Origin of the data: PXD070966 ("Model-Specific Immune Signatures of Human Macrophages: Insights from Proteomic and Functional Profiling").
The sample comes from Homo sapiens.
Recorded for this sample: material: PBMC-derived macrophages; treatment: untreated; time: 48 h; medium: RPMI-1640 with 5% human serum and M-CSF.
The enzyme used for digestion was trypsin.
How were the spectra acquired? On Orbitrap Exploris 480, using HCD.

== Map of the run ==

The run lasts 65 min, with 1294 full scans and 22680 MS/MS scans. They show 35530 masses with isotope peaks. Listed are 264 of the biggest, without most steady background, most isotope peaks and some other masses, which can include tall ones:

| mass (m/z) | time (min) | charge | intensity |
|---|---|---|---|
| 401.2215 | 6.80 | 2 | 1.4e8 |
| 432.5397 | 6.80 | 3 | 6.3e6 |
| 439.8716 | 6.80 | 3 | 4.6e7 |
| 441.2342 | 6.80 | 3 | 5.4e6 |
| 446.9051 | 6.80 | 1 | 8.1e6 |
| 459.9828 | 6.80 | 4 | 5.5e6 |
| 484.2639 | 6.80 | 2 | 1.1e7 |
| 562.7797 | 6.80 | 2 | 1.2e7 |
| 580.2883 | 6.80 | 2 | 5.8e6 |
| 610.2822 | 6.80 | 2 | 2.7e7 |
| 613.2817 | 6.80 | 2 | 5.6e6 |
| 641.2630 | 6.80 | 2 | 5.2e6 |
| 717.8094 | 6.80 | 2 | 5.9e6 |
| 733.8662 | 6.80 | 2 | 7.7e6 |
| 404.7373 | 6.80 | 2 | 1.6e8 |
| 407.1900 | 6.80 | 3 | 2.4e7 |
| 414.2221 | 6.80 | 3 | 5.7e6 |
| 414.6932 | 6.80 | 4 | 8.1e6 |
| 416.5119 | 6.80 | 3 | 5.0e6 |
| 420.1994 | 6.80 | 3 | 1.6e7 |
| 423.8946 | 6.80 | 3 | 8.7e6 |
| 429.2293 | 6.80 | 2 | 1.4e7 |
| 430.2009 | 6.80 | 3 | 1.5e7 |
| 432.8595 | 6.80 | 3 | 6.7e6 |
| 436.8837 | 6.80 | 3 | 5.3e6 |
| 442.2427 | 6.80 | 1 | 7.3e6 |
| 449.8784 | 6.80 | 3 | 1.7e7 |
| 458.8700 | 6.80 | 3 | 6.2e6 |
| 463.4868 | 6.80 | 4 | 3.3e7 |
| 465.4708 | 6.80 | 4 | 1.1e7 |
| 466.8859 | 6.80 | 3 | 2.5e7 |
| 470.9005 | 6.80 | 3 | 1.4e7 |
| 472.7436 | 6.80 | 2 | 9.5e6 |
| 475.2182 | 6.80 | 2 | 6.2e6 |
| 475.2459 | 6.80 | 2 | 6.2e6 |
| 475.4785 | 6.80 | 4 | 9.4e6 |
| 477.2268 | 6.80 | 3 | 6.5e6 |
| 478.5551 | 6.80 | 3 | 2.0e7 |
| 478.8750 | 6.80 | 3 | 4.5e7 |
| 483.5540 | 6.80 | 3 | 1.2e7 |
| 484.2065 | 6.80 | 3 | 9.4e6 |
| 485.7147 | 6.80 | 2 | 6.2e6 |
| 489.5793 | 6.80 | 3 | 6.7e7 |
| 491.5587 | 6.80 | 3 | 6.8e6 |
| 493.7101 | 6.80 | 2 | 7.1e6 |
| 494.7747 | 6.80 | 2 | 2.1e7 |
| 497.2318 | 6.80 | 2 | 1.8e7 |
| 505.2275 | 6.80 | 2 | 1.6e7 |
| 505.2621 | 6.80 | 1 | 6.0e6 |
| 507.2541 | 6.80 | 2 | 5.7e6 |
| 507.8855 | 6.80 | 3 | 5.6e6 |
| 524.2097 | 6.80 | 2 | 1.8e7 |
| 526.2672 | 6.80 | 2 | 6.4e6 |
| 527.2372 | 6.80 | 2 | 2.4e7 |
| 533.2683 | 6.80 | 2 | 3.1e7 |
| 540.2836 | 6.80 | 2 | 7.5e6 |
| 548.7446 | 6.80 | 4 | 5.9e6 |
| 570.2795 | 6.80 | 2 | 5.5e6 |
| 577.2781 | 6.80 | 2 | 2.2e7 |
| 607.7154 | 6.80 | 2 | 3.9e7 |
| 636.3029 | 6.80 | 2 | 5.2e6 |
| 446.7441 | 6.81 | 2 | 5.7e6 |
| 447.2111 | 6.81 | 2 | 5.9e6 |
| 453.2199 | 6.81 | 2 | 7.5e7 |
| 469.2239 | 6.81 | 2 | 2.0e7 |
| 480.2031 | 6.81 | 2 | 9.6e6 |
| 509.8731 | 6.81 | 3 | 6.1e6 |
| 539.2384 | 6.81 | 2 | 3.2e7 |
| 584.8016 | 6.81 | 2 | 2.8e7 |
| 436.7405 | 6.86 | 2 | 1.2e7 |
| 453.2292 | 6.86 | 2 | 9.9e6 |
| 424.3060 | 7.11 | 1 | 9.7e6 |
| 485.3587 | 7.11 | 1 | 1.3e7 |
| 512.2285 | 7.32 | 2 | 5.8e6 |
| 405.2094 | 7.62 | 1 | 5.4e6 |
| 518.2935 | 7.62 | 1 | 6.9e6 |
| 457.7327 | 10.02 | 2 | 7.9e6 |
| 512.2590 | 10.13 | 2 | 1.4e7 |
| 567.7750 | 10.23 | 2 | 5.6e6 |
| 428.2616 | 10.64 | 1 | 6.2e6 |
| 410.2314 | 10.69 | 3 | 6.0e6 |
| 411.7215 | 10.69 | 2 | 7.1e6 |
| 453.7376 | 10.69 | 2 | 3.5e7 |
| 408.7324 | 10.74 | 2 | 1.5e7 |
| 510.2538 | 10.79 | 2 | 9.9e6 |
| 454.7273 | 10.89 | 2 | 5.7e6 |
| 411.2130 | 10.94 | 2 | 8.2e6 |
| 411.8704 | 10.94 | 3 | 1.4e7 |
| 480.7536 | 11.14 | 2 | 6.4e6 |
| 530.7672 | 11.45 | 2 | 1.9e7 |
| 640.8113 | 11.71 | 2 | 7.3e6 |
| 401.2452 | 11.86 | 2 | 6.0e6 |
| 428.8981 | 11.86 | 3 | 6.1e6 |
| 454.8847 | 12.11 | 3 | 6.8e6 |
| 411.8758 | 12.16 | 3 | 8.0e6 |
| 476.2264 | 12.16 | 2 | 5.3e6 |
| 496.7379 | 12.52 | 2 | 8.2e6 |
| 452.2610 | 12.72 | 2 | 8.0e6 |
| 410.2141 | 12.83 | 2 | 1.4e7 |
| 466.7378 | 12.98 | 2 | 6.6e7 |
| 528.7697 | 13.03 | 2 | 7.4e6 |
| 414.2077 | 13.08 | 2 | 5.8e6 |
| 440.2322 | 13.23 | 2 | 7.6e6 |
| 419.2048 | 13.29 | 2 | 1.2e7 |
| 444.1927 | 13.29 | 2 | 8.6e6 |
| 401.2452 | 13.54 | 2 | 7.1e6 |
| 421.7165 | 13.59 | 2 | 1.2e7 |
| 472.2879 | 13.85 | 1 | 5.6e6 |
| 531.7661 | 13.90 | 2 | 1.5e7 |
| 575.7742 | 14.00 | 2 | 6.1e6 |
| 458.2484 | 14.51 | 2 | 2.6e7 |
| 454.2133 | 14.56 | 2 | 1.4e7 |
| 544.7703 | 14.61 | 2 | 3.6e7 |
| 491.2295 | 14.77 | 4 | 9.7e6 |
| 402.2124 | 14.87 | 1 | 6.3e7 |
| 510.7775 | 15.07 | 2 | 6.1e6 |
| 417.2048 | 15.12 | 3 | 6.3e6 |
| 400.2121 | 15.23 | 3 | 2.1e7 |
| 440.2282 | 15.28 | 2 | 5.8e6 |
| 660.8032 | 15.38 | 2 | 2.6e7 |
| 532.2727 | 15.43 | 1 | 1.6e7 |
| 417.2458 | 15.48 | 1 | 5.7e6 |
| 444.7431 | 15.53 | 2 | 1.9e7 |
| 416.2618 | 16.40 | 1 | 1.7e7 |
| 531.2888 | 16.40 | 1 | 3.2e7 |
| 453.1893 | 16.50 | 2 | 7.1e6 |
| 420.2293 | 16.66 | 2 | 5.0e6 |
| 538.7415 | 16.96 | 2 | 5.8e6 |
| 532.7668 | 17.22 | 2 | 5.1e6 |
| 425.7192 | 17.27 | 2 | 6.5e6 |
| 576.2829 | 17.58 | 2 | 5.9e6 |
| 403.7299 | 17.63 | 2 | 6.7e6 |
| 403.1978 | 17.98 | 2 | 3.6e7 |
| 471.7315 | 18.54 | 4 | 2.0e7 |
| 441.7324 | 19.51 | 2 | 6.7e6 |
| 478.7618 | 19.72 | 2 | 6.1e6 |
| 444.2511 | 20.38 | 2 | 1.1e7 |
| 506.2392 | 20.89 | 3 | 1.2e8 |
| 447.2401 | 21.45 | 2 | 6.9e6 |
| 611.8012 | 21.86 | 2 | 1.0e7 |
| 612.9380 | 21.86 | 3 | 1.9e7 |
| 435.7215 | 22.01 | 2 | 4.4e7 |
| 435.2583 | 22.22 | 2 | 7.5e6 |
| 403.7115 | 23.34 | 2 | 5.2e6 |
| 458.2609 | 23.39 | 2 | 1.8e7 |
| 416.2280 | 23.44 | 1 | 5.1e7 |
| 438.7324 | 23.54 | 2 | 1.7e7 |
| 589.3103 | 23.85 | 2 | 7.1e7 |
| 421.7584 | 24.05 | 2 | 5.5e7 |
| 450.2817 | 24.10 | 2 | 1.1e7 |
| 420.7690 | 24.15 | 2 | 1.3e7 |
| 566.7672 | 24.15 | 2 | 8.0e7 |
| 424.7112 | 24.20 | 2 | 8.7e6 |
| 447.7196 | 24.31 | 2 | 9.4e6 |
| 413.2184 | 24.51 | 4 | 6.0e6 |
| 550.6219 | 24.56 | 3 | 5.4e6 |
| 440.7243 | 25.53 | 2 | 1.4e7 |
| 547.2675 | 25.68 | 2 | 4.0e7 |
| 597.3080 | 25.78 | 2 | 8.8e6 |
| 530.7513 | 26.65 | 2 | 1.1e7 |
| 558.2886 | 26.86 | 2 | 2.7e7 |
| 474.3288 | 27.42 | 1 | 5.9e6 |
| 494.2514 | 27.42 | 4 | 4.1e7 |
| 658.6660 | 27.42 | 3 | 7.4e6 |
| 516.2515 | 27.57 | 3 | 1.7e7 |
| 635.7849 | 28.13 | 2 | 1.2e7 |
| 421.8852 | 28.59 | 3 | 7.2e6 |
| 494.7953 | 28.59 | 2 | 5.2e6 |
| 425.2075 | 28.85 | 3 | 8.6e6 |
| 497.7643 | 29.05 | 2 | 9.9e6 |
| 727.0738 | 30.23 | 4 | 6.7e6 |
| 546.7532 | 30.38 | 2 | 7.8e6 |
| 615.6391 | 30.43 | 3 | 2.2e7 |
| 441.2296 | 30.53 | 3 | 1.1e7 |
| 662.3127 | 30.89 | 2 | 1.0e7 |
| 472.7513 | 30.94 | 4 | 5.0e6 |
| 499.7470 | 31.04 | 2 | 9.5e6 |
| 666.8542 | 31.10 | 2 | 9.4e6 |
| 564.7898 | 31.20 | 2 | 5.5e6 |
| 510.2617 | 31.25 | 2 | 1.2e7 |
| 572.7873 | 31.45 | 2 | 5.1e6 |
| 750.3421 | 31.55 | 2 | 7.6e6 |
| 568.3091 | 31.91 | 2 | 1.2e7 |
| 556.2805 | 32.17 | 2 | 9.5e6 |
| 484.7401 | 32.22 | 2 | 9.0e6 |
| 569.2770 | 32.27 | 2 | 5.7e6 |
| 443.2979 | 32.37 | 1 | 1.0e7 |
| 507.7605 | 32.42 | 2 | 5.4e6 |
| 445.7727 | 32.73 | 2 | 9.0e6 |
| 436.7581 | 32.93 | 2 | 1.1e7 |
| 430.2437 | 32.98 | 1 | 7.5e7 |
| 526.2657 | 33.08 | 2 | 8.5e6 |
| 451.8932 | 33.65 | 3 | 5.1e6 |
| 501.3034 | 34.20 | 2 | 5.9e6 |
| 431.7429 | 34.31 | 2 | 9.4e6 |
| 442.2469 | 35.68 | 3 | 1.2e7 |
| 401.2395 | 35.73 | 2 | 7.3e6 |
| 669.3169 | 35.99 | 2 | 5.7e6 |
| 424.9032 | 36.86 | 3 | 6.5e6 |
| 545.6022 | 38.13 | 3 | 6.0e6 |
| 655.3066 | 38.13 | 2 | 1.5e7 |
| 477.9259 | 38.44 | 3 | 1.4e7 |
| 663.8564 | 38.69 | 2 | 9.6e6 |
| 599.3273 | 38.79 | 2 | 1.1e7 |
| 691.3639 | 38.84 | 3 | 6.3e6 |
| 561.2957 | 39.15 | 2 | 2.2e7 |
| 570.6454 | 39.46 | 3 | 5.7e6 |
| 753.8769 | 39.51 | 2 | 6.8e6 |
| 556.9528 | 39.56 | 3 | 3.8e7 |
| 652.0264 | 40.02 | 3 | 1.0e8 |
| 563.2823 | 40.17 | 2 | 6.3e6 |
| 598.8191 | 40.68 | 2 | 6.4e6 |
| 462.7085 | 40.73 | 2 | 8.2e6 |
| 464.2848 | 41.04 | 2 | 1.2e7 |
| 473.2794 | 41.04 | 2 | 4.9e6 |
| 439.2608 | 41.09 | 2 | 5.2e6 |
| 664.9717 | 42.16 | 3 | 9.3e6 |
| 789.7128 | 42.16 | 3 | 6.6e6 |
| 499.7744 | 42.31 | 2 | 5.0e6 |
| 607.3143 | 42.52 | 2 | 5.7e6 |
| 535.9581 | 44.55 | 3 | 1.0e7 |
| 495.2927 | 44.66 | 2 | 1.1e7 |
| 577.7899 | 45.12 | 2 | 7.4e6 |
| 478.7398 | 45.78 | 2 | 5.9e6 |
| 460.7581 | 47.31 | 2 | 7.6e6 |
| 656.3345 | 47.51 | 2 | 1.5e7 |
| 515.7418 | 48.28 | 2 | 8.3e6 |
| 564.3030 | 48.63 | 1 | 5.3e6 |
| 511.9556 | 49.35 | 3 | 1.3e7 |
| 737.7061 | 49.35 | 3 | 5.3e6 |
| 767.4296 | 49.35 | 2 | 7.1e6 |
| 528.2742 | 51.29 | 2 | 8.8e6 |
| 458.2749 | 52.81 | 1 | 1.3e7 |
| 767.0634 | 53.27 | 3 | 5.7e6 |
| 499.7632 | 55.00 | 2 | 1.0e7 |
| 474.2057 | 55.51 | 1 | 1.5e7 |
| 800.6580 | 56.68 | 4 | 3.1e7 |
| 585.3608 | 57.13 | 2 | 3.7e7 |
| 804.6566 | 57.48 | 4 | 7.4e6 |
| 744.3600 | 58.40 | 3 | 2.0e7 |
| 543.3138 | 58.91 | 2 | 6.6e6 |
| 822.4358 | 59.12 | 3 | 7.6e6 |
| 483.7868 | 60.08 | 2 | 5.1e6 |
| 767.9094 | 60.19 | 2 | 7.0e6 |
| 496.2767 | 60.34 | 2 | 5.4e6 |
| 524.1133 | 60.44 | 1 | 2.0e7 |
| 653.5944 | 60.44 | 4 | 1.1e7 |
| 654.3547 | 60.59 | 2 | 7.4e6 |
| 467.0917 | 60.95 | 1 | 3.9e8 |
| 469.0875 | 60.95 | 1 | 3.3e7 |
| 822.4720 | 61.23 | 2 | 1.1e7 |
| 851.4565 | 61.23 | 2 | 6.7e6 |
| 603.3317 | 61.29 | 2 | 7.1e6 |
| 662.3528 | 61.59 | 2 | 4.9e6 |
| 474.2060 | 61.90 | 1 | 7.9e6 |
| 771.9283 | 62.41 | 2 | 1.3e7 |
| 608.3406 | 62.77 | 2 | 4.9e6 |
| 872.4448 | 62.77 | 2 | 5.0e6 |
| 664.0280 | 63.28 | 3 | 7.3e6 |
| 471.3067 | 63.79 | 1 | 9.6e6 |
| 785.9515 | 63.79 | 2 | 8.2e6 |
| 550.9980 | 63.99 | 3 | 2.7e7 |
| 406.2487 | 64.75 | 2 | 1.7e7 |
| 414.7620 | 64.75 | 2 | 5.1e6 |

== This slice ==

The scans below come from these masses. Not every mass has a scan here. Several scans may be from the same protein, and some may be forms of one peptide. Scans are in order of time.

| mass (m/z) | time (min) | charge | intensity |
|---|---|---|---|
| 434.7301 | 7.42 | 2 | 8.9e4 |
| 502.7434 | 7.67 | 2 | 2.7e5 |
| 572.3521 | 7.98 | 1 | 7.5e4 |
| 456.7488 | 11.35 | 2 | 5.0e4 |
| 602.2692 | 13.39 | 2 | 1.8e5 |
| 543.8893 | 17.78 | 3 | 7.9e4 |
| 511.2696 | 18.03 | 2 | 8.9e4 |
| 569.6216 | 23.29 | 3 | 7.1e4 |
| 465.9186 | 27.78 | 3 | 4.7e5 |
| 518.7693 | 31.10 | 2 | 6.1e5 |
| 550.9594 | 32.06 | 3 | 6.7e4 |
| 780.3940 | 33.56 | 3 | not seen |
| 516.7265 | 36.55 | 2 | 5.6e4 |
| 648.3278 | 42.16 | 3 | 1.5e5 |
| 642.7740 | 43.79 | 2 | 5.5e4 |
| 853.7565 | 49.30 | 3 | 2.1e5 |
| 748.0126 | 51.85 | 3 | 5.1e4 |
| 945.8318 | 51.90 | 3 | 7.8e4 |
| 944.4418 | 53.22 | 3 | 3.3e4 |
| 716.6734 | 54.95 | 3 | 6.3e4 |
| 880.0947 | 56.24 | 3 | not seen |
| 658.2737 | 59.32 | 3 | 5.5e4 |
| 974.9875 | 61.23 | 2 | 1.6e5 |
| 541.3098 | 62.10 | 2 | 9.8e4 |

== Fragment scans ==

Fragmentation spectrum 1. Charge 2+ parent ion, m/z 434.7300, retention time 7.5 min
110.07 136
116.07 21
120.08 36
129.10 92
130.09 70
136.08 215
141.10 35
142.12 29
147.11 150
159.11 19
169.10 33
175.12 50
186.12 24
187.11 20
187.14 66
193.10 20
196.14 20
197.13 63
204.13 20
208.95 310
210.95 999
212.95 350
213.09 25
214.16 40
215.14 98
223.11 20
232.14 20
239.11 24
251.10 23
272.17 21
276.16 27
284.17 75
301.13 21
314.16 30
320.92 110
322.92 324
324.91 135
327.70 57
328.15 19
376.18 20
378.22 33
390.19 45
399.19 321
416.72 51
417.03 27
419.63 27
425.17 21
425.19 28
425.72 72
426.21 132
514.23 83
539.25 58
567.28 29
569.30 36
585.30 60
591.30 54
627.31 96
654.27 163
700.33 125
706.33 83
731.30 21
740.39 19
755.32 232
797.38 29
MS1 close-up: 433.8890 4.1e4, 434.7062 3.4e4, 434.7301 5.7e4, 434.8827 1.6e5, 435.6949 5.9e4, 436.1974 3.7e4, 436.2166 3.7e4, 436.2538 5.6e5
Peak identities:
  147.11 y1 +K
  284.17 y2 +H
  514.23 y4 +DD
  627.31 y5 +L
  314.16 y5^2
  740.39 y6 +L
  129.10 y1-18
  130.09 y1-17
  567.28 b5-18
  214.16 a2
  425.72 precursor-18^2
  426.21 precursor-17^2
  110.07 H immonium
Top candidate: QLLDDHK
Conf.: 99%
Source protein: Branched-chain alpha-ketoacid dehydrogenase kinase (BCKDK, O14874)

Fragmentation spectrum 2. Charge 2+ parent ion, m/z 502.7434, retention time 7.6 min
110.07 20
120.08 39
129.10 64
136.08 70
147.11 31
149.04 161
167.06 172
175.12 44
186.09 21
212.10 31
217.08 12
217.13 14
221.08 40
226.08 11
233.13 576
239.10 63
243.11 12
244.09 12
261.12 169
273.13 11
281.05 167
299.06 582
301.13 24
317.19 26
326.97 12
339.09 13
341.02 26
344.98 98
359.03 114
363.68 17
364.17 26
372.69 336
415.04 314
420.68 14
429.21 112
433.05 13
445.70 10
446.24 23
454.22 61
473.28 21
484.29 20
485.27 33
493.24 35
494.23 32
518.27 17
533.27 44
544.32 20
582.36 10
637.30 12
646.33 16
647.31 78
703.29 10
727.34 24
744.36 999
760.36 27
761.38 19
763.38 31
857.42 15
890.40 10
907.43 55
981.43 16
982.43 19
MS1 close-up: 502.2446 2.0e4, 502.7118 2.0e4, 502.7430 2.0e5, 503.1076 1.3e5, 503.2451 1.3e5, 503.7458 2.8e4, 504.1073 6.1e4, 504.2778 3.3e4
Peak identities:
  175.12 y1 +R
  317.19 y3 +AA
  533.27 y5 +SE
  647.31 y6 +N
  744.36 y7 +P
  372.69 y7^2
  907.43 y8 +Y
  454.22 y8^2
  261.12 b2 +PY
  727.34 y7-17
  363.68 y7-18^2
  364.17 y7-17^2
  890.40 y8-17
  445.70 y8-17^2
  233.13 a2
  494.23 precursor-17^2
  212.10 internal PN
  217.08 internal SE
  136.08 Y immonium
Top candidate: PYPNSEAAR
Conf.: 99%
Source protein: Cytochrome c1, heme protein, mitochondrial (CYC1, P08574)

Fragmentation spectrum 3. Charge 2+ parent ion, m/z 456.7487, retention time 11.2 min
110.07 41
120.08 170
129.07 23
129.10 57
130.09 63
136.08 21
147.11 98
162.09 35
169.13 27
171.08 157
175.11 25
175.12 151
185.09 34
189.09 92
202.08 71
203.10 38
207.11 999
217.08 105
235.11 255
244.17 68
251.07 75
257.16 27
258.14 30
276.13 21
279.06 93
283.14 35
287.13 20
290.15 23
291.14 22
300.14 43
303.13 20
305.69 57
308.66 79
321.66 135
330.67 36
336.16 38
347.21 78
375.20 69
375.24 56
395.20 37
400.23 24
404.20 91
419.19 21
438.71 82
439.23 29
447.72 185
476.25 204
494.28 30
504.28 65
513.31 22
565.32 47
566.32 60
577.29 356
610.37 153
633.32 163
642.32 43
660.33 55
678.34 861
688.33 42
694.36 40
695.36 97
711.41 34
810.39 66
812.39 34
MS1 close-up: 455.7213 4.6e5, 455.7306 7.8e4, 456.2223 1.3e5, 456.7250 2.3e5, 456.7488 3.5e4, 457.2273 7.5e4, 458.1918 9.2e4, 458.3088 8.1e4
Peak identities:
  175.12 y1 +R
  400.23 y3 +QP
  513.31 y4 +L
  257.16 y4^2
  610.37 y5 +P
  305.69 y5^2
  711.41 y6 +T
  202.08 b2 +SN
  303.13 b3 +T
  347.21 y6-18^2
Top candidate: SNTPLQPR
Conf.: 90%
Source protein: C-C chemokine receptor-like 2 (CCRL2, O00421)

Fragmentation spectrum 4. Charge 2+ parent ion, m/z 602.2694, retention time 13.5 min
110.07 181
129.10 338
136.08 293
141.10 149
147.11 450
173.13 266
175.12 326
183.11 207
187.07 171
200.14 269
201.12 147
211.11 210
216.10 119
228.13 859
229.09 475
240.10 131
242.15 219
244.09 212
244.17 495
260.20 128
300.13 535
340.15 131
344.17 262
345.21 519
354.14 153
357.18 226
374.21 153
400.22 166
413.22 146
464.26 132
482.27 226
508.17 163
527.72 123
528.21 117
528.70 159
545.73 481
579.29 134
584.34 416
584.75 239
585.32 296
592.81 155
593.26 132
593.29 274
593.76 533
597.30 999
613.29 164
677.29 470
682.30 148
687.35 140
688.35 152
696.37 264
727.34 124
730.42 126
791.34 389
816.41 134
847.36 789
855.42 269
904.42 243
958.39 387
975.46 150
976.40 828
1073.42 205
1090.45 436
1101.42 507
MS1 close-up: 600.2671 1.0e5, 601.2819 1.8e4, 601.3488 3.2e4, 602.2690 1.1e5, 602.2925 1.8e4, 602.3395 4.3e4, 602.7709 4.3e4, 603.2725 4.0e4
Peak identities: nothing assigned
Top candidate: no confident match

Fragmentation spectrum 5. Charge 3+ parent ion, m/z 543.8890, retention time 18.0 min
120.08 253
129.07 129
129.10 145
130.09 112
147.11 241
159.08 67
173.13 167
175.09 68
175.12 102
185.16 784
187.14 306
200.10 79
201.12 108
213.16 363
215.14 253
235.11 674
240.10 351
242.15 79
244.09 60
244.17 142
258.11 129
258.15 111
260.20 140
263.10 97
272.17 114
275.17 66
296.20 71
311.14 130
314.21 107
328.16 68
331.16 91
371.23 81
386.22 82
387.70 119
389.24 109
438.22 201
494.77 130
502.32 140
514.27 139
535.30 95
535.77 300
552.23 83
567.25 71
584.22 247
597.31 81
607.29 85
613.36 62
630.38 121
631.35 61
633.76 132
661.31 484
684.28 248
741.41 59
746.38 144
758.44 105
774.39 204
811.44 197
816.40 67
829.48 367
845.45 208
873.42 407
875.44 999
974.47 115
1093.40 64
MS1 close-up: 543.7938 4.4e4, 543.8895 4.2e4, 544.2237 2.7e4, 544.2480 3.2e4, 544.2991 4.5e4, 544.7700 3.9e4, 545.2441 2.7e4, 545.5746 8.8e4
Peak identities:
  147.11 y1 +K
  275.17 y2 +Q
  584.22 y10^2
  633.76 y11^2 +V
  684.28 y12^2 +T
  263.10 b2 +DF
  129.10 y1-18
  130.09 y1-17
  258.15 y2-17
  552.23 y10-64^2
  235.11 a2
  120.08 F immonium
Top candidate: DFTVSAM(diox)HGDM(ox)DQK
Conf.: 35%
Source protein: Eukaryotic initiation factor 4A-I (EIF4A1, P60842), if the peptide is right

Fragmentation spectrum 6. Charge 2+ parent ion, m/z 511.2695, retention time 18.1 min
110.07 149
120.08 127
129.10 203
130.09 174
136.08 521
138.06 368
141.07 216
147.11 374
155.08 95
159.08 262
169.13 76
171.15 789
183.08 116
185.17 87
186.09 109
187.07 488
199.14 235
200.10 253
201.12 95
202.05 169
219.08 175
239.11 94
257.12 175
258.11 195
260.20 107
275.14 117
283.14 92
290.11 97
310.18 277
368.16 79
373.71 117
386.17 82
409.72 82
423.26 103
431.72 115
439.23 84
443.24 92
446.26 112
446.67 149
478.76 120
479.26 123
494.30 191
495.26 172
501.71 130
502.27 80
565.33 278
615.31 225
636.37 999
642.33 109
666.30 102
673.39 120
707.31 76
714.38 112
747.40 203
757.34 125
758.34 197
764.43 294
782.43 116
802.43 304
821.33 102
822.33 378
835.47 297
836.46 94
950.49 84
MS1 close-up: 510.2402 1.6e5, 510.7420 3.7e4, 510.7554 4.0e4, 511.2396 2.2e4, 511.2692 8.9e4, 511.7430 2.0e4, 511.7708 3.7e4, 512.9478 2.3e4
Peak identities:
  147.11 y1 +K
  310.18 y2 +Y
  423.26 y3 +L
  494.30 y4 +A
  565.33 y5 +A
  636.37 y6 +A
  764.43 y7 +Q
  835.47 y8 +A
  950.49 y9 +N(deam)
  187.07 b2 +AN(deam)
  258.11 b3 +A
  386.17 b4 +Q
  129.10 y1-18
  130.09 y1-17
  747.40 y7-17
  409.72 y8-17^2
  368.16 b4-18
  159.08 a2
  502.27 precursor-18^2
  200.10 internal AQ
  136.08 Y immonium
Top candidate: AN(deam)AQAAALYK
Conf.: 99%
Source protein: Macrophage-capping protein (CAPG, P40121)

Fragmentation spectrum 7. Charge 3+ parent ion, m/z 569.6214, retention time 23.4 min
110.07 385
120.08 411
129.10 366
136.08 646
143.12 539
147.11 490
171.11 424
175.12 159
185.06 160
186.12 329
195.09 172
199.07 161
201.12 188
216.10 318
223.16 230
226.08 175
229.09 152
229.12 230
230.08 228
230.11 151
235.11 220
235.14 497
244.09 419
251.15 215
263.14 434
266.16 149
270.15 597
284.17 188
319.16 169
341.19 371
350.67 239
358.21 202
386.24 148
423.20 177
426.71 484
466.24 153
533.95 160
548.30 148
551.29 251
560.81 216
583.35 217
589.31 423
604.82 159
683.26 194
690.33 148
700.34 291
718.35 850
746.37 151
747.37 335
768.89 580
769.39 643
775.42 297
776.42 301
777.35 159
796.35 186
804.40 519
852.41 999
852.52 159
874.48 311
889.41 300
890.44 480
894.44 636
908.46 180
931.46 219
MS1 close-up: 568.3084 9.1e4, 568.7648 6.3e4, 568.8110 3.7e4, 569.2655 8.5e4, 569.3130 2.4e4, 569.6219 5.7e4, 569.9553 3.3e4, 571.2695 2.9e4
Peak identities:
  147.11 y1 +K
  284.17 y2 +H
  589.31 y5 +SAF
  718.35 y6 +E
  931.46 y9 +GGV
  466.24 y9^2
  171.11 b2 +GL
  890.44 b8
  129.10 y1-18
  266.16 y2-18
  700.34 y6-18
  350.67 y6-18^2
  143.12 a2
  226.08 internal EGG-18
  244.09 internal EGG
  110.07 H immonium
  120.08 F immonium
  136.08 Y immonium
Top candidate: GLK(cam)YQEGGVESAFHK
Conf.: 70%
Source protein: Macrophage-capping protein (CAPG, P40121), if the peptide is right

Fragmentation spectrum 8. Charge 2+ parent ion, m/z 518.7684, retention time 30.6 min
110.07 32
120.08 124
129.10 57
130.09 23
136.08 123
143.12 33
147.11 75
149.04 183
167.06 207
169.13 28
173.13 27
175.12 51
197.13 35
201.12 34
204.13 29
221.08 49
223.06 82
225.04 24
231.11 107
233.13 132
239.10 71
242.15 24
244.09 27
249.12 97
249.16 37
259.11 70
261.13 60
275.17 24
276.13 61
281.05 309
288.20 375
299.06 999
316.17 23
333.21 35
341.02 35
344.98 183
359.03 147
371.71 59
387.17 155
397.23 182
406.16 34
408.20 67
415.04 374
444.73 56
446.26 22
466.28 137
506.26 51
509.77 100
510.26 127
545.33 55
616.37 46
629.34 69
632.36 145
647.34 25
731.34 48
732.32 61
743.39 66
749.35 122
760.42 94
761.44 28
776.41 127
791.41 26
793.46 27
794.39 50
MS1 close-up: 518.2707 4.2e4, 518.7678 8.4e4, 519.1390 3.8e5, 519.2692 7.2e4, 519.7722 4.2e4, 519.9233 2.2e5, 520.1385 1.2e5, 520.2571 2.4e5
Peak identities:
  175.12 y1 +R
  466.28 y4 +PPP
  629.34 y5 +Y
  776.41 y6 +F
  261.13 b2 +M(ox)I
  408.20 b3 +F
  197.13 b2-64
  233.13 a2
  120.08 F immonium
  136.08 Y immonium
Top candidate: M(ox)IFYPPPR
Conf.: 75%
Runners-up: EFQLGESVK 15%
Different peptides fit this precursor.
Source protein: L-amino-acid oxidase (IL4I1, Q96RQ9), if the peptide is right

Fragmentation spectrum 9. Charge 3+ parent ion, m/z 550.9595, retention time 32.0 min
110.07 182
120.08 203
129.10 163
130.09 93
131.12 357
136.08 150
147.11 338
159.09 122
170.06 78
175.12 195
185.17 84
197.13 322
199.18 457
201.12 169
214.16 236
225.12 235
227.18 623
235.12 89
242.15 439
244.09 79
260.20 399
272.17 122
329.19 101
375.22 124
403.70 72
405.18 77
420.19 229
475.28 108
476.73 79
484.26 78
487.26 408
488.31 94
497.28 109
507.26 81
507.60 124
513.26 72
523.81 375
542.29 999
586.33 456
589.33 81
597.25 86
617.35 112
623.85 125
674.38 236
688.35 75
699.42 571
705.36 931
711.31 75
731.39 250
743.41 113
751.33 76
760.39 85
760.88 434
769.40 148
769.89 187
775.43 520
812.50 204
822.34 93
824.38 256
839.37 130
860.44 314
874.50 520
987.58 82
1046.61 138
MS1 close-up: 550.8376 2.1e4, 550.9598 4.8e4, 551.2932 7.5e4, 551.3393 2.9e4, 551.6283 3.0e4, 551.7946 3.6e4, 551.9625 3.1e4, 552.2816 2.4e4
Peak identities:
  175.12 y1 +R
  329.19 y3 +PG
  487.26 y5 +GT
  586.33 y6 +V
  699.42 y7 +I
  812.50 y8 +I
  475.28 y9^2 +H
  1046.61 y10 +P
  523.81 y10^2
  623.85 y12^2 +EA
  705.36 y13^2 +M(diox)
  769.40 y14^2 +Q
  513.26 y14^3
  242.15 b2 +LQ
  405.18 b3 +M(diox)
  839.37 b7
  420.19 b7^2
  476.73 b8^2 +I
  760.39 y14-18^2
  760.88 y14-17^2
  225.12 b2-17
  822.34 b7-17
  214.16 a2
  199.18 internal II-28
  227.18 internal II
  235.12 internal PH
  110.07 H immonium
  769.89 y14^2 M+1
Top candidate: LQM(diox)EAPHIIVGTPGR
Conf.: 90%
Source protein: Eukaryotic initiation factor 4A-I (EIF4A1, P60842)

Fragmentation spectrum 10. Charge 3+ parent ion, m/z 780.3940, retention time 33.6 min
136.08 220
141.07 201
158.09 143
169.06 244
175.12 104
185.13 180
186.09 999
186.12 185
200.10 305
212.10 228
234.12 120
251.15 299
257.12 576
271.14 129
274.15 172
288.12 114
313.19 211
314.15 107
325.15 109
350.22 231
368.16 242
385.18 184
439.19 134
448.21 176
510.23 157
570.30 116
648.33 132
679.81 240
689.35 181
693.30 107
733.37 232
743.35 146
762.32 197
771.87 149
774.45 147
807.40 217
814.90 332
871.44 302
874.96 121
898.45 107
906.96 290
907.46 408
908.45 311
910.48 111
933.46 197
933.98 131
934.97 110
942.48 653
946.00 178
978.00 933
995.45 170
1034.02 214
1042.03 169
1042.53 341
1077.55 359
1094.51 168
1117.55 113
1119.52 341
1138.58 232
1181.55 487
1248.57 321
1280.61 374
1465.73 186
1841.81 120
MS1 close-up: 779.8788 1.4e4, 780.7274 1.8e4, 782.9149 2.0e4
Peak identities:
  807.40 y7
  908.45 y8 +T
  1094.51 y10 +DA
  1181.55 y11 +S
  1280.61 y12 +V
  1465.73 y13 +K(cam)
  733.37 y13^2
  814.90 y14^2 +Y
  871.44 y15^2 +L
  906.96 y16^2 +A
  942.48 y17^2 +A
  978.00 y18^2 +A
  1042.03 y19^2 +Q
  1077.55 y20^2 +A
  186.09 b2 +AN
  257.12 b3 +A
  385.18 b4 +Q
  1117.55 y11-64
  874.96 y16-64^2
  898.45 y16-17^2
  910.48 y17-64^2
  946.00 y18-64^2
  169.06 b2-17
  368.16 b4-17
  439.19 b5-17
  510.23 b6-17
  1042.53 b10-17
  158.09 a2
  185.13 internal AL
  200.10 internal AQ
  271.14 internal AQA
  288.12 internal DAT
  314.15 internal NAQ
  136.08 Y immonium
  907.46 y16^2 M+1
Top candidate: ANAQAAALYK(cam)VSDATGQM(ox)NLTK
Conf.: 90%
Source protein: Macrophage-capping protein (CAPG, P40121)

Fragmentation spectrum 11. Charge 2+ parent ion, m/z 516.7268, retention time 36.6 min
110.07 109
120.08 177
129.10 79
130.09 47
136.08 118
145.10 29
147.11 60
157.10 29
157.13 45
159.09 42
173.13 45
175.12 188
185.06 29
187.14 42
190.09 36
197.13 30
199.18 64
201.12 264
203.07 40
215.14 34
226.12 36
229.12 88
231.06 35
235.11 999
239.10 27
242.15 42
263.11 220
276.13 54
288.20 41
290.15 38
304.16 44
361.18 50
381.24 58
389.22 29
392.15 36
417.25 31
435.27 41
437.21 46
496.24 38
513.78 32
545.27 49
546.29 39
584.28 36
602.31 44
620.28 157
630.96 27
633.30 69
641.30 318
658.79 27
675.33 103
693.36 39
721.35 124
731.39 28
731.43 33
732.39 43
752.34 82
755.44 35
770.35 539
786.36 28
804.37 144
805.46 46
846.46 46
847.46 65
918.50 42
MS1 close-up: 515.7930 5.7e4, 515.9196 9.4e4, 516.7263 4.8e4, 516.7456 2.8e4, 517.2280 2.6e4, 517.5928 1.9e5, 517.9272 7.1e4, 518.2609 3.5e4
Peak identities:
  175.12 y1 +R
  290.15 y2 +D
  437.21 y3 +F
  584.28 y4 +F
  641.30 y5 +G
  770.35 y6 +E
  263.11 b2 +M(diox)V
  392.15 b3 +E
  752.34 y6-18
  235.11 a2
  201.12 internal VE-28
  229.12 internal VE
  120.08 F immonium
Top candidate: M(diox)VEGFFDR
Conf.: 85%
Source protein: Glutamate dehydrogenase 1, mitochondrial (GLUD1, P00367) (or a close relative)

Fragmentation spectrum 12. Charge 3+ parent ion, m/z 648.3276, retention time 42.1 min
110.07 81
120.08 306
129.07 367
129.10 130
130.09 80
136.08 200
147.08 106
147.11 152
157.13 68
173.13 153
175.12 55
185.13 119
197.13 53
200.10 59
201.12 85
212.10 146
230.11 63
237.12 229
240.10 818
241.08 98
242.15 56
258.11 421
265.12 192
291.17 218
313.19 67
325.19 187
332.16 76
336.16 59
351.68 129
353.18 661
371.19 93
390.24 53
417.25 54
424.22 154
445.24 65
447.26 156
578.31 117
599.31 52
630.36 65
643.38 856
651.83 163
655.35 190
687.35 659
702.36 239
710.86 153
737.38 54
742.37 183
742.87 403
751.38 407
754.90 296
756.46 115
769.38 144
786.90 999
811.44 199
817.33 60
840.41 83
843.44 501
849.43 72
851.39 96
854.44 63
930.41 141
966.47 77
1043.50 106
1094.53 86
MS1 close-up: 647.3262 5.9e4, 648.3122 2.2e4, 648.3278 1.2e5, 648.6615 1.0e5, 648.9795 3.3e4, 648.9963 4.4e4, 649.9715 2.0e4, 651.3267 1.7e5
Peak identities:
  147.11 y1 +K
  291.17 y3 +GS
  390.24 y4 +V
  447.26 y5 +G
  643.38 y7 +PV
  756.46 y8 +I
  578.31 y11^2 +FDH
  651.83 y12^2 +M(ox)
  687.35 y13^2 +A
  751.38 y14^2 +Q
  786.90 y15^2 +A
  843.44 y16^2 +L
  258.11 b2 +EQ
  371.19 b3 +L
  129.10 y1-18
  130.09 y1-17
  313.19 y7-18^2
  655.35 y13-64^2
  742.37 y14-18^2
  742.87 y14-17^2
  754.90 y15-64^2
  811.44 y16-64^2
  240.10 b2-18
  241.08 b2-17
  353.18 b3-18
  424.22 b4-18
  230.11 a2
  157.13 internal LA-28
  185.13 internal LA
  197.13 internal PV
  200.10 internal AQ
  242.15 internal QL
  110.07 H immonium
  120.08 F immonium
Top candidate: EQLAQAM(ox)FDHIPVGVGSK
Conf.: 99%
Source protein: RNA-splicing ligase RtcB homolog (RTCB, Q9Y3I0)

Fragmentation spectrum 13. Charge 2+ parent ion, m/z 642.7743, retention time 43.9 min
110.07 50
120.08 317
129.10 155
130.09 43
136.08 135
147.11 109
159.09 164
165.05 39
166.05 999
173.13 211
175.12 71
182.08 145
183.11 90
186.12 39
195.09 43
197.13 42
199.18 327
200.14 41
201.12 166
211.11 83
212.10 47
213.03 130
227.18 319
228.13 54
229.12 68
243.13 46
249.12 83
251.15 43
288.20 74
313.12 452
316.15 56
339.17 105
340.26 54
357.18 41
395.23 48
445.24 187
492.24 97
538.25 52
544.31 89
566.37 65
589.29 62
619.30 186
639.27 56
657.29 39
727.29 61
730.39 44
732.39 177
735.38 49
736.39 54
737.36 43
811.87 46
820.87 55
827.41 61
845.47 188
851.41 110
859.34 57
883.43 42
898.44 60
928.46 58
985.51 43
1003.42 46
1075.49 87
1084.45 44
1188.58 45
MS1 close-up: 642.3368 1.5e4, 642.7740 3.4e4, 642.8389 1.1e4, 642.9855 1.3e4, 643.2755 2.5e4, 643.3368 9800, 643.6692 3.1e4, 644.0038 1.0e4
Peak identities:
  166.05 y1 +M(ox)
  313.12 y2 +F
  229.12 b2 +EV
  357.18 b3 +Q
  657.29 b6 +GNE
  859.34 b8 +SD
  249.12 y2-64
  211.11 b2-18
  339.17 b3-18
  639.27 b6-18
  727.29 b7-17
  201.12 a2
  316.15 internal SDL
  120.08 F immonium
Top candidate: EVQGNESDLFM(ox)
Conf.: 99%
Source protein: Macrophage-capping protein (CAPG, P40121)

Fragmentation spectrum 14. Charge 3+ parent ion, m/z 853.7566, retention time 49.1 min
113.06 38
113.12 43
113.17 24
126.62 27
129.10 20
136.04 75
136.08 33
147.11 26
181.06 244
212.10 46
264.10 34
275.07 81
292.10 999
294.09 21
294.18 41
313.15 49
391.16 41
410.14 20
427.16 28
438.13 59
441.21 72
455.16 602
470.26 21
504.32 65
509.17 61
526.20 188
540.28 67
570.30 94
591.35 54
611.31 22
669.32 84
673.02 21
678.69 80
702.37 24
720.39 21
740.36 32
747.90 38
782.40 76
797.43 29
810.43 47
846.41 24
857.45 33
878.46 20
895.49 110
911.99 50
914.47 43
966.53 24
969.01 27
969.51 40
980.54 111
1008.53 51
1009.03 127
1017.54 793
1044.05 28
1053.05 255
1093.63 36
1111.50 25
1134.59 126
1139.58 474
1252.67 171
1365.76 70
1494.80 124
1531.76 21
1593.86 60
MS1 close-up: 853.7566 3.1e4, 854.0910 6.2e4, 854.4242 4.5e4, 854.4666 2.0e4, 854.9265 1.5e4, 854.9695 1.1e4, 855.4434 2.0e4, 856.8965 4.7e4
Peak identities:
  147.11 y1 +K
  294.18 y2 +F
  504.32 y4 +PI
  591.35 y5 +S
  720.39 y6 +E
  857.45 y7 +H
  914.47 y8 +G
  1139.58 y10 +PQ
  570.30 y10^2
  1252.67 y11 +L
  1365.76 y12 +I
  1494.80 y13 +E
  747.90 y13^2
  1593.86 y14 +V
  797.43 y14^2
  911.99 y16^2 +TQ
  969.01 y17^2 +N
  1017.54 y18^2 +P
  1053.05 y19^2 +A
  702.37 y19^3
  1134.59 y20^2 +Y
  292.10 b2 +M(diox)Q
  455.16 b3 +Y
  526.20 b4 +A
  129.10 y1-18
  1008.53 y18-18^2
  1009.03 y18-17^2
  1044.05 y19-18^2
  275.07 b2-17
  438.13 b3-17
  509.17 b4-17
  136.04 a1
  264.10 a2
  427.16 a3
  212.10 internal PN
  313.15 internal PNT
  441.21 internal PNTQ
  470.26 internal QVEI
  540.28 internal PNTQV
  669.32 internal PNTQVE
  136.08 Y immonium
  969.51 y17^2 M+1
Top candidate: M(diox)QYAPNTQVEILPQGHESPIFK
Conf.: 85%
Source protein: Macrophage-capping protein (CAPG, P40121)

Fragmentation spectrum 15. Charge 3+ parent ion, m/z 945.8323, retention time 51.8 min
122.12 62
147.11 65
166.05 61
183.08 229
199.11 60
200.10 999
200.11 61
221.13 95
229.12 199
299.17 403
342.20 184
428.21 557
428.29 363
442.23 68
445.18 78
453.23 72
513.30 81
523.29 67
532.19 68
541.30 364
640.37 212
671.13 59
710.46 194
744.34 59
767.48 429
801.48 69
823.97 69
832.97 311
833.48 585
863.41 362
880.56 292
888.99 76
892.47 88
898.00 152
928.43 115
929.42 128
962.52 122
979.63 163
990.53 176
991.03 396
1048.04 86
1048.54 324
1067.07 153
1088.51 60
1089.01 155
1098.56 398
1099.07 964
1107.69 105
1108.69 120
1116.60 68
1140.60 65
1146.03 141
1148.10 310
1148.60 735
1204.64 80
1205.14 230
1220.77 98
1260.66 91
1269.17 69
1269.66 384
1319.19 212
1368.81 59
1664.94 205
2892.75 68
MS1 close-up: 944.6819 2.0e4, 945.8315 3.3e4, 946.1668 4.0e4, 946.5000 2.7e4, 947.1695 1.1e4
Peak identities:
  147.11 y1 +K
  428.29 y4 +PAL
  710.46 y6 +PK(cam)
  767.48 y7 +G
  880.56 y8 +L
  979.63 y9 +V
  1107.69 y10 +Q
  1220.77 y11 +I
  1664.94 y15
  832.97 y15^2
  990.53 y18^2 +GEE
  1048.04 y19^2 +D
  1098.56 y20^2 +T
  1148.10 y21^2 +V
  1204.64 y22^2 +I
  1269.17 y23^2 +E
  200.10 b2 +AQ
  299.17 b3 +V
  428.21 b4 +E
  541.30 b5 +I
  640.37 b6 +V
  823.97 y15-18^2
  888.99 y16-17^2
  183.08 b2-17
  523.29 b5-18
  513.30 a5
  229.12 internal VE
  342.20 internal VEI
  445.18 internal PAEM(ox)
  833.48 y15^2 M+1
  991.03 y18^2 M+1
  1099.07 y20^2 M+1
  1108.69 y10 M+1
  1148.60 y21^2 M+1
Top candidate: AQVEIVTDGEEPAEM(ox)IQVLGPK(cam)PALK
Conf.: 70%
Source protein: Macrophage-capping protein (CAPG, P40121), if the peptide is right

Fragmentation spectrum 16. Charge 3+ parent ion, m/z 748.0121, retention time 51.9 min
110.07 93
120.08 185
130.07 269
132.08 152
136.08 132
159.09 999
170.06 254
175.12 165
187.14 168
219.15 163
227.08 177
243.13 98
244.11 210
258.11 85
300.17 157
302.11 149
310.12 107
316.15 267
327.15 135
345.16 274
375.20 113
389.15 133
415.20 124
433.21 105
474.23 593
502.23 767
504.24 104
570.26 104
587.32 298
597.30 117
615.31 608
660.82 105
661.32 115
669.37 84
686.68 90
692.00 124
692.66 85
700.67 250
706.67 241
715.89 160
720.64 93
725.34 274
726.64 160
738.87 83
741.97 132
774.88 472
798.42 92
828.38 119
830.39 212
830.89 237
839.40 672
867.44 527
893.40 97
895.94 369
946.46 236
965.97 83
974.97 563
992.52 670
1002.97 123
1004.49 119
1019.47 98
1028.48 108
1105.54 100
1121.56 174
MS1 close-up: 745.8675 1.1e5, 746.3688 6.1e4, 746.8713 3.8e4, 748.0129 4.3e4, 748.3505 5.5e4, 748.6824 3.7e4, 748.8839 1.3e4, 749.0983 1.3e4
Peak identities:
  175.12 y1 +R
  669.37 y5
  798.42 y6 +E
  828.38 y13^2
  1028.48 y17^2
  244.11 b2 +WG
  345.16 b3 +T
  1019.47 y17-18^2
  327.15 b3-18
  110.07 H immonium
  120.08 F immonium
  136.08 Y immonium
  159.09 W immonium
Top candidate: WGTIEVENTTH(ox)C(cam)EFAYLR
Conf.: 35%
Source protein: Septin-9 (SEPTIN9, Q9UHD8), if the peptide is right

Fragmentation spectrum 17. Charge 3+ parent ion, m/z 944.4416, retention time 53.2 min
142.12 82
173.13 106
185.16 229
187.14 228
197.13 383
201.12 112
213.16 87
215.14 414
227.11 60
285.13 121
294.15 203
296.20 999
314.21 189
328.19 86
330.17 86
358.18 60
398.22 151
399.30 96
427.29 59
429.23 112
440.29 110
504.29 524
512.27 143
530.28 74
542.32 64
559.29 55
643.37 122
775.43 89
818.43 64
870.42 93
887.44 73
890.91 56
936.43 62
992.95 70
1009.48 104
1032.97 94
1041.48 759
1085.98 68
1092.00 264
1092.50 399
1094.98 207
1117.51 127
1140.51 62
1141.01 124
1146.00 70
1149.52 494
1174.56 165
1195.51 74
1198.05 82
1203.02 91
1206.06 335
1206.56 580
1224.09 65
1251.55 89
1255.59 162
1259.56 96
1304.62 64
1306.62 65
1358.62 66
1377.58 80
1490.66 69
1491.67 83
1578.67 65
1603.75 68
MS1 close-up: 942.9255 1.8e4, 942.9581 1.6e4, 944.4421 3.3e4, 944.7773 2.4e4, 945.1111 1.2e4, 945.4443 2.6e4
Peak identities:
  294.15 y2 +M(ox)K
  504.29 y4 +PI
  818.43 y6 +WQ
  1092.50 y8 +NC(cam)
  1094.98 y18^2
  1203.02 y20^2 +DT
  1259.56 y21^2 +I
  215.14 b2 +LT
  314.21 b3 +V
  427.29 b4 +I
  542.32 b5 +D
  643.37 b6 +T
  870.42 b16^2
  440.29 y4-64
  1085.98 y18-18^2
  197.13 b2-18
  296.20 b3-18
  187.14 a2
  399.30 a4
  328.19 internal VID
  330.17 internal IDT
  358.18 internal PIM(ox)
  429.23 internal TVID
Top candidate: LTVIDTP(ox)GFGDHINNENC(cam)WQPIM(ox)K
Conf.: 30%
Source protein: Septin-9 (SEPTIN9, Q9UHD8), if the peptide is right

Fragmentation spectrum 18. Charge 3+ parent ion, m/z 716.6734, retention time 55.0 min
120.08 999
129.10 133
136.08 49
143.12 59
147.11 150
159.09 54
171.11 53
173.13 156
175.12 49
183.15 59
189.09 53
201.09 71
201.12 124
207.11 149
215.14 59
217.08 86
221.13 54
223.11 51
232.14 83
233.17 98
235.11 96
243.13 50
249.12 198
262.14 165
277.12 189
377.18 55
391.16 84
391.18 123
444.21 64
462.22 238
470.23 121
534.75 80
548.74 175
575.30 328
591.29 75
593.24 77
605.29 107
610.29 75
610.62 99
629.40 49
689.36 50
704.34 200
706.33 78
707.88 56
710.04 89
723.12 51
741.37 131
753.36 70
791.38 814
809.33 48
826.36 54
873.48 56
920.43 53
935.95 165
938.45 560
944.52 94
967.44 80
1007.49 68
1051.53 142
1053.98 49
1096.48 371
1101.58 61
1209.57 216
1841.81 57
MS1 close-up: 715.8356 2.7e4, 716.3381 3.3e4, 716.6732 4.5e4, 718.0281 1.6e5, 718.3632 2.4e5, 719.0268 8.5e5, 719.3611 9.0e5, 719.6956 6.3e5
Peak identities: nothing assigned
Top candidate: none found

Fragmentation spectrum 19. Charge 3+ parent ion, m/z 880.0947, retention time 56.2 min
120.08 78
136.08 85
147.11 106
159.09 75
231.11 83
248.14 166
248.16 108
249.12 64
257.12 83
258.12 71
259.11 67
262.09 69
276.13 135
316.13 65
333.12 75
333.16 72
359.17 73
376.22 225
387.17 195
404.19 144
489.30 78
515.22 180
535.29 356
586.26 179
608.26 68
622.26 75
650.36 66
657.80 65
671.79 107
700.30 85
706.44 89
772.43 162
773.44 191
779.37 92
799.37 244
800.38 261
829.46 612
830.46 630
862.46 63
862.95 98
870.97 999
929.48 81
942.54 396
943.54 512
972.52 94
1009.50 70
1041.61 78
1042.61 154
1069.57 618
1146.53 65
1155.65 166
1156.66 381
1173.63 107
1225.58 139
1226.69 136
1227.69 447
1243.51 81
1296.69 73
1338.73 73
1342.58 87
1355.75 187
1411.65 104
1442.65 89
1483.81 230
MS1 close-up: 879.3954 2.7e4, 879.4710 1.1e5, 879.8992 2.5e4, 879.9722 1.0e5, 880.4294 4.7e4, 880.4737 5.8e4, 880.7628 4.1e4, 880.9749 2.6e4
Peak identities:
  147.11 y1 +K
  972.52 y8
  1069.57 y9 +P
  535.29 y9^2
  1296.69 y11 +VQ
  258.12 b2 +WA
  387.17 b3 +E
  1243.51 b11
  622.26 b11^2
  1342.58 b12 +V
  671.79 b12^2
  359.17 a3
  120.08 F immonium
  159.09 W immonium
Top candidate: WAEDQHSQGGFVVQPPALWQTEK
Conf.: 90%
Source protein: L-amino-acid oxidase (IL4I1, Q96RQ9)
Likely interfering peptide: QFGAQANVIGPWIQTK (2+), giving y2 248.16, b2 276.13, b3 333.16, y3 376.22, b4 404.19, y4 489.30, y6 772.43, y7 829.46, b9 929.48, y8 942.54, y9 1041.61, y10 1155.65, y11 1226.69

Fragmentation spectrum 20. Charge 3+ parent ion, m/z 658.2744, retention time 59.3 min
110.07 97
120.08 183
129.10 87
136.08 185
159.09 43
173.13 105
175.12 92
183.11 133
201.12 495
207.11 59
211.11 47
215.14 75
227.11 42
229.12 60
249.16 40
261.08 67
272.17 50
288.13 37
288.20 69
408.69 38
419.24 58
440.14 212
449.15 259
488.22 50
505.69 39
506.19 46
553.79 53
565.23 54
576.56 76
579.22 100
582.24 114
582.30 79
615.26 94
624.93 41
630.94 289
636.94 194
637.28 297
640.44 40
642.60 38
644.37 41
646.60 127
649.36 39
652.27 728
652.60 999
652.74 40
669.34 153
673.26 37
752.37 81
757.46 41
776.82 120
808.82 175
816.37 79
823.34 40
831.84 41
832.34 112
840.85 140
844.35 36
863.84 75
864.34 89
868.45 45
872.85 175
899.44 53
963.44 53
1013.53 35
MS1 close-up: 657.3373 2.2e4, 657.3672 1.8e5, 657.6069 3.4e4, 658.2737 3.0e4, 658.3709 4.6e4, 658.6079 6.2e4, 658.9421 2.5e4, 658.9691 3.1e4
Peak identities:
  175.12 y1 +R
  272.17 y2 +P
  419.24 y3 +F
  582.30 y4 +Y
  669.34 y5 +S
  816.37 y6 +M(ox)
  408.69 y6^2
  963.44 y7 +F
  808.82 y13^2
  872.85 y14^2 +Q
  582.24 y14^3
  615.26 y15^3 +V
  229.12 b2 +EV
  752.37 y6-64
  899.44 y7-64
  776.82 y13-64^2
  840.85 y14-64^2
  863.84 y14-18^2
  864.34 y14-17^2
  211.11 b2-18
  201.12 a2
  636.94 precursor-64^3
  652.27 precursor-18^3
  652.60 precursor-17^3
  120.08 F immonium
  136.08 Y immonium
  637.28 precursor-64^3 M+1
Top candidate: EVQGNESDLFM(ox)SYFPR, carrying a calcium ion in place of two protons (+37.947 Da) at an undetermined site
Conf.: 90%
Source protein: Macrophage-capping protein (CAPG, P40121)

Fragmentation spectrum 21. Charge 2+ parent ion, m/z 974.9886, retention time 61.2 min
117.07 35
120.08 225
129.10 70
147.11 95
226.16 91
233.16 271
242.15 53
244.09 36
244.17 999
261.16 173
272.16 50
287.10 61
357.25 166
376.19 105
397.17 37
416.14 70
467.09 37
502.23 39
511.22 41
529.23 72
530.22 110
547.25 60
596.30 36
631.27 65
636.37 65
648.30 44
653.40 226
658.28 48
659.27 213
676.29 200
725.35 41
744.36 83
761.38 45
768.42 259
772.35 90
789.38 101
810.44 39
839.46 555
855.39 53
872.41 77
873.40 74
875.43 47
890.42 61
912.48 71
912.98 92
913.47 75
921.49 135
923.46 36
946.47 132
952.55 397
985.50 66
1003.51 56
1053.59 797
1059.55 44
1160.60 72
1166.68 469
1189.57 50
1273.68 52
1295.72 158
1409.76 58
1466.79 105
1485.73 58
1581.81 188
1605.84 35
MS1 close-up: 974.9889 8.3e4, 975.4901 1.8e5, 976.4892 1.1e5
Peak identities: nothing assigned
Top candidate: not identified

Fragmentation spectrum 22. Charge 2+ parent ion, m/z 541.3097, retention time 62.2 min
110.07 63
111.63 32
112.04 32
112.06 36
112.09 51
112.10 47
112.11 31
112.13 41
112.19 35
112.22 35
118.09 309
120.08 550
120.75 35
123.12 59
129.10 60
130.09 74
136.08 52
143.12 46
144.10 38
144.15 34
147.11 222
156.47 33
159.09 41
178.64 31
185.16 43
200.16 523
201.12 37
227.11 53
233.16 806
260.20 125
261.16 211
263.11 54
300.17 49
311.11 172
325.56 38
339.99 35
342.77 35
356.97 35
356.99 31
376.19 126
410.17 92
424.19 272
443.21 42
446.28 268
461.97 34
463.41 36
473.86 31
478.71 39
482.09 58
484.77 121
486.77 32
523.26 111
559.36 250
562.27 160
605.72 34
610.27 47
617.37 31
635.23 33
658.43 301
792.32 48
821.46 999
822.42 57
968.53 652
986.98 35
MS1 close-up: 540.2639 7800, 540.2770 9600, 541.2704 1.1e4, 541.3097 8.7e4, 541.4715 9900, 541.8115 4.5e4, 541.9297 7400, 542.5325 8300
Peak identities:
  147.11 y1 +K
  260.20 y2 +L
  446.28 y3 +W
  559.36 y4 +L
  658.43 y5 +V
  821.46 y6 +M(diox)
  968.53 y7 +F
  484.77 y7^2
  261.16 b2 +LF
  424.19 b3 +M(diox)
  523.26 b4 +V
  822.42 b6 +LW
  129.10 y1-18
  130.09 y1-17
  233.16 a2
  263.11 internal M(diox)V
  300.17 internal LW
  311.11 internal FM(diox)
  376.19 internal M(diox)VL
  410.17 internal FM(diox)V
  562.27 internal M(diox)VLW
  120.08 F immonium
  159.09 W immonium
Top candidate: LFM(diox)VLWLK
Conf.: 90%
Source protein: Chloride intracellular channel protein 1 (CLIC1, O00299)

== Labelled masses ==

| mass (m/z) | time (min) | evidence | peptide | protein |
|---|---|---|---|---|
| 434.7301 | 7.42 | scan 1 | QLLDDHK | BCKDK |
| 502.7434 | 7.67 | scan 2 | PYPNSEAAR | CYC1 |
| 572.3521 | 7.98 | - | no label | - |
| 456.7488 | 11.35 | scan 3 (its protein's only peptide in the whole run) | SNTPLQPR | CCRL2 (rests on one peptide) |
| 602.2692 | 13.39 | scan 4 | no label | - |
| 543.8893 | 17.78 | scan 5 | DFTVSAM(diox)HGDM(ox)DQK (only a guess) | EIF4A1, if the peptide is right |
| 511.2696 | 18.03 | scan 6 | AN(deam)AQAAALYK | CAPG |
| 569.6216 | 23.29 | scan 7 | GLK(cam)YQEGGVESAFHK (uncertain) | CAPG, if the peptide is right |
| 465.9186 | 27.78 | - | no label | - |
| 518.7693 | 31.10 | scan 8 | M(ox)IFYPPPR (uncertain) | IL4I1, if the peptide is right |
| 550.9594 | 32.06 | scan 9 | LQM(diox)EAPHIIVGTPGR | EIF4A1 |
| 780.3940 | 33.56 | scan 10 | ANAQAAALYK(cam)VSDATGQM(ox)NLTK | CAPG |
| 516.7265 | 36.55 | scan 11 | M(diox)VEGFFDR | GLUD1 (or a close relative) |
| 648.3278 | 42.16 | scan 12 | EQLAQAM(ox)FDHIPVGVGSK | RTCB |
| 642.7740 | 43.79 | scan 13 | EVQGNESDLFM(ox) | CAPG |
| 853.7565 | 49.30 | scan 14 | M(diox)QYAPNTQVEILPQGHESPIFK | CAPG |
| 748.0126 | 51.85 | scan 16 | WGTIEVENTTH(ox)C(cam)EFAYLR (only a guess) | SEPTIN9, if the peptide is right |
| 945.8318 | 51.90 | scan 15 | AQVEIVTDGEEPAEM(ox)IQVLGPK(cam)PALK (uncertain) | CAPG, if the peptide is right |
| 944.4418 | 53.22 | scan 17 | LTVIDTP(ox)GFGDHINNENC(cam)WQPIM(ox)K (only a guess) | SEPTIN9, if the peptide is right |
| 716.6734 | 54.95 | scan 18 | no label | - |
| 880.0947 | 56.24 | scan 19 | WAEDQHSQGGFVVQPPALWQTEK | IL4I1 |
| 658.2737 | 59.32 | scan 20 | EVQGNESDLFM(ox)SYFPR with a calcium ion in place of two protons (+37.947 Da); the site is not settled | CAPG |
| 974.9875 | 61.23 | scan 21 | no label | - |
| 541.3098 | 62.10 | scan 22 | LFM(diox)VLWLK | CLIC1 |

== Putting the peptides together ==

- Scans 6, 10, 13, 14 and 20: 5 peptides of Macrophage-capping protein (CAPG, P40121). These scans cover residues 97-112, 244-265 and 320-341 of its 348 residues. Scans 7 and 15 may belong here too.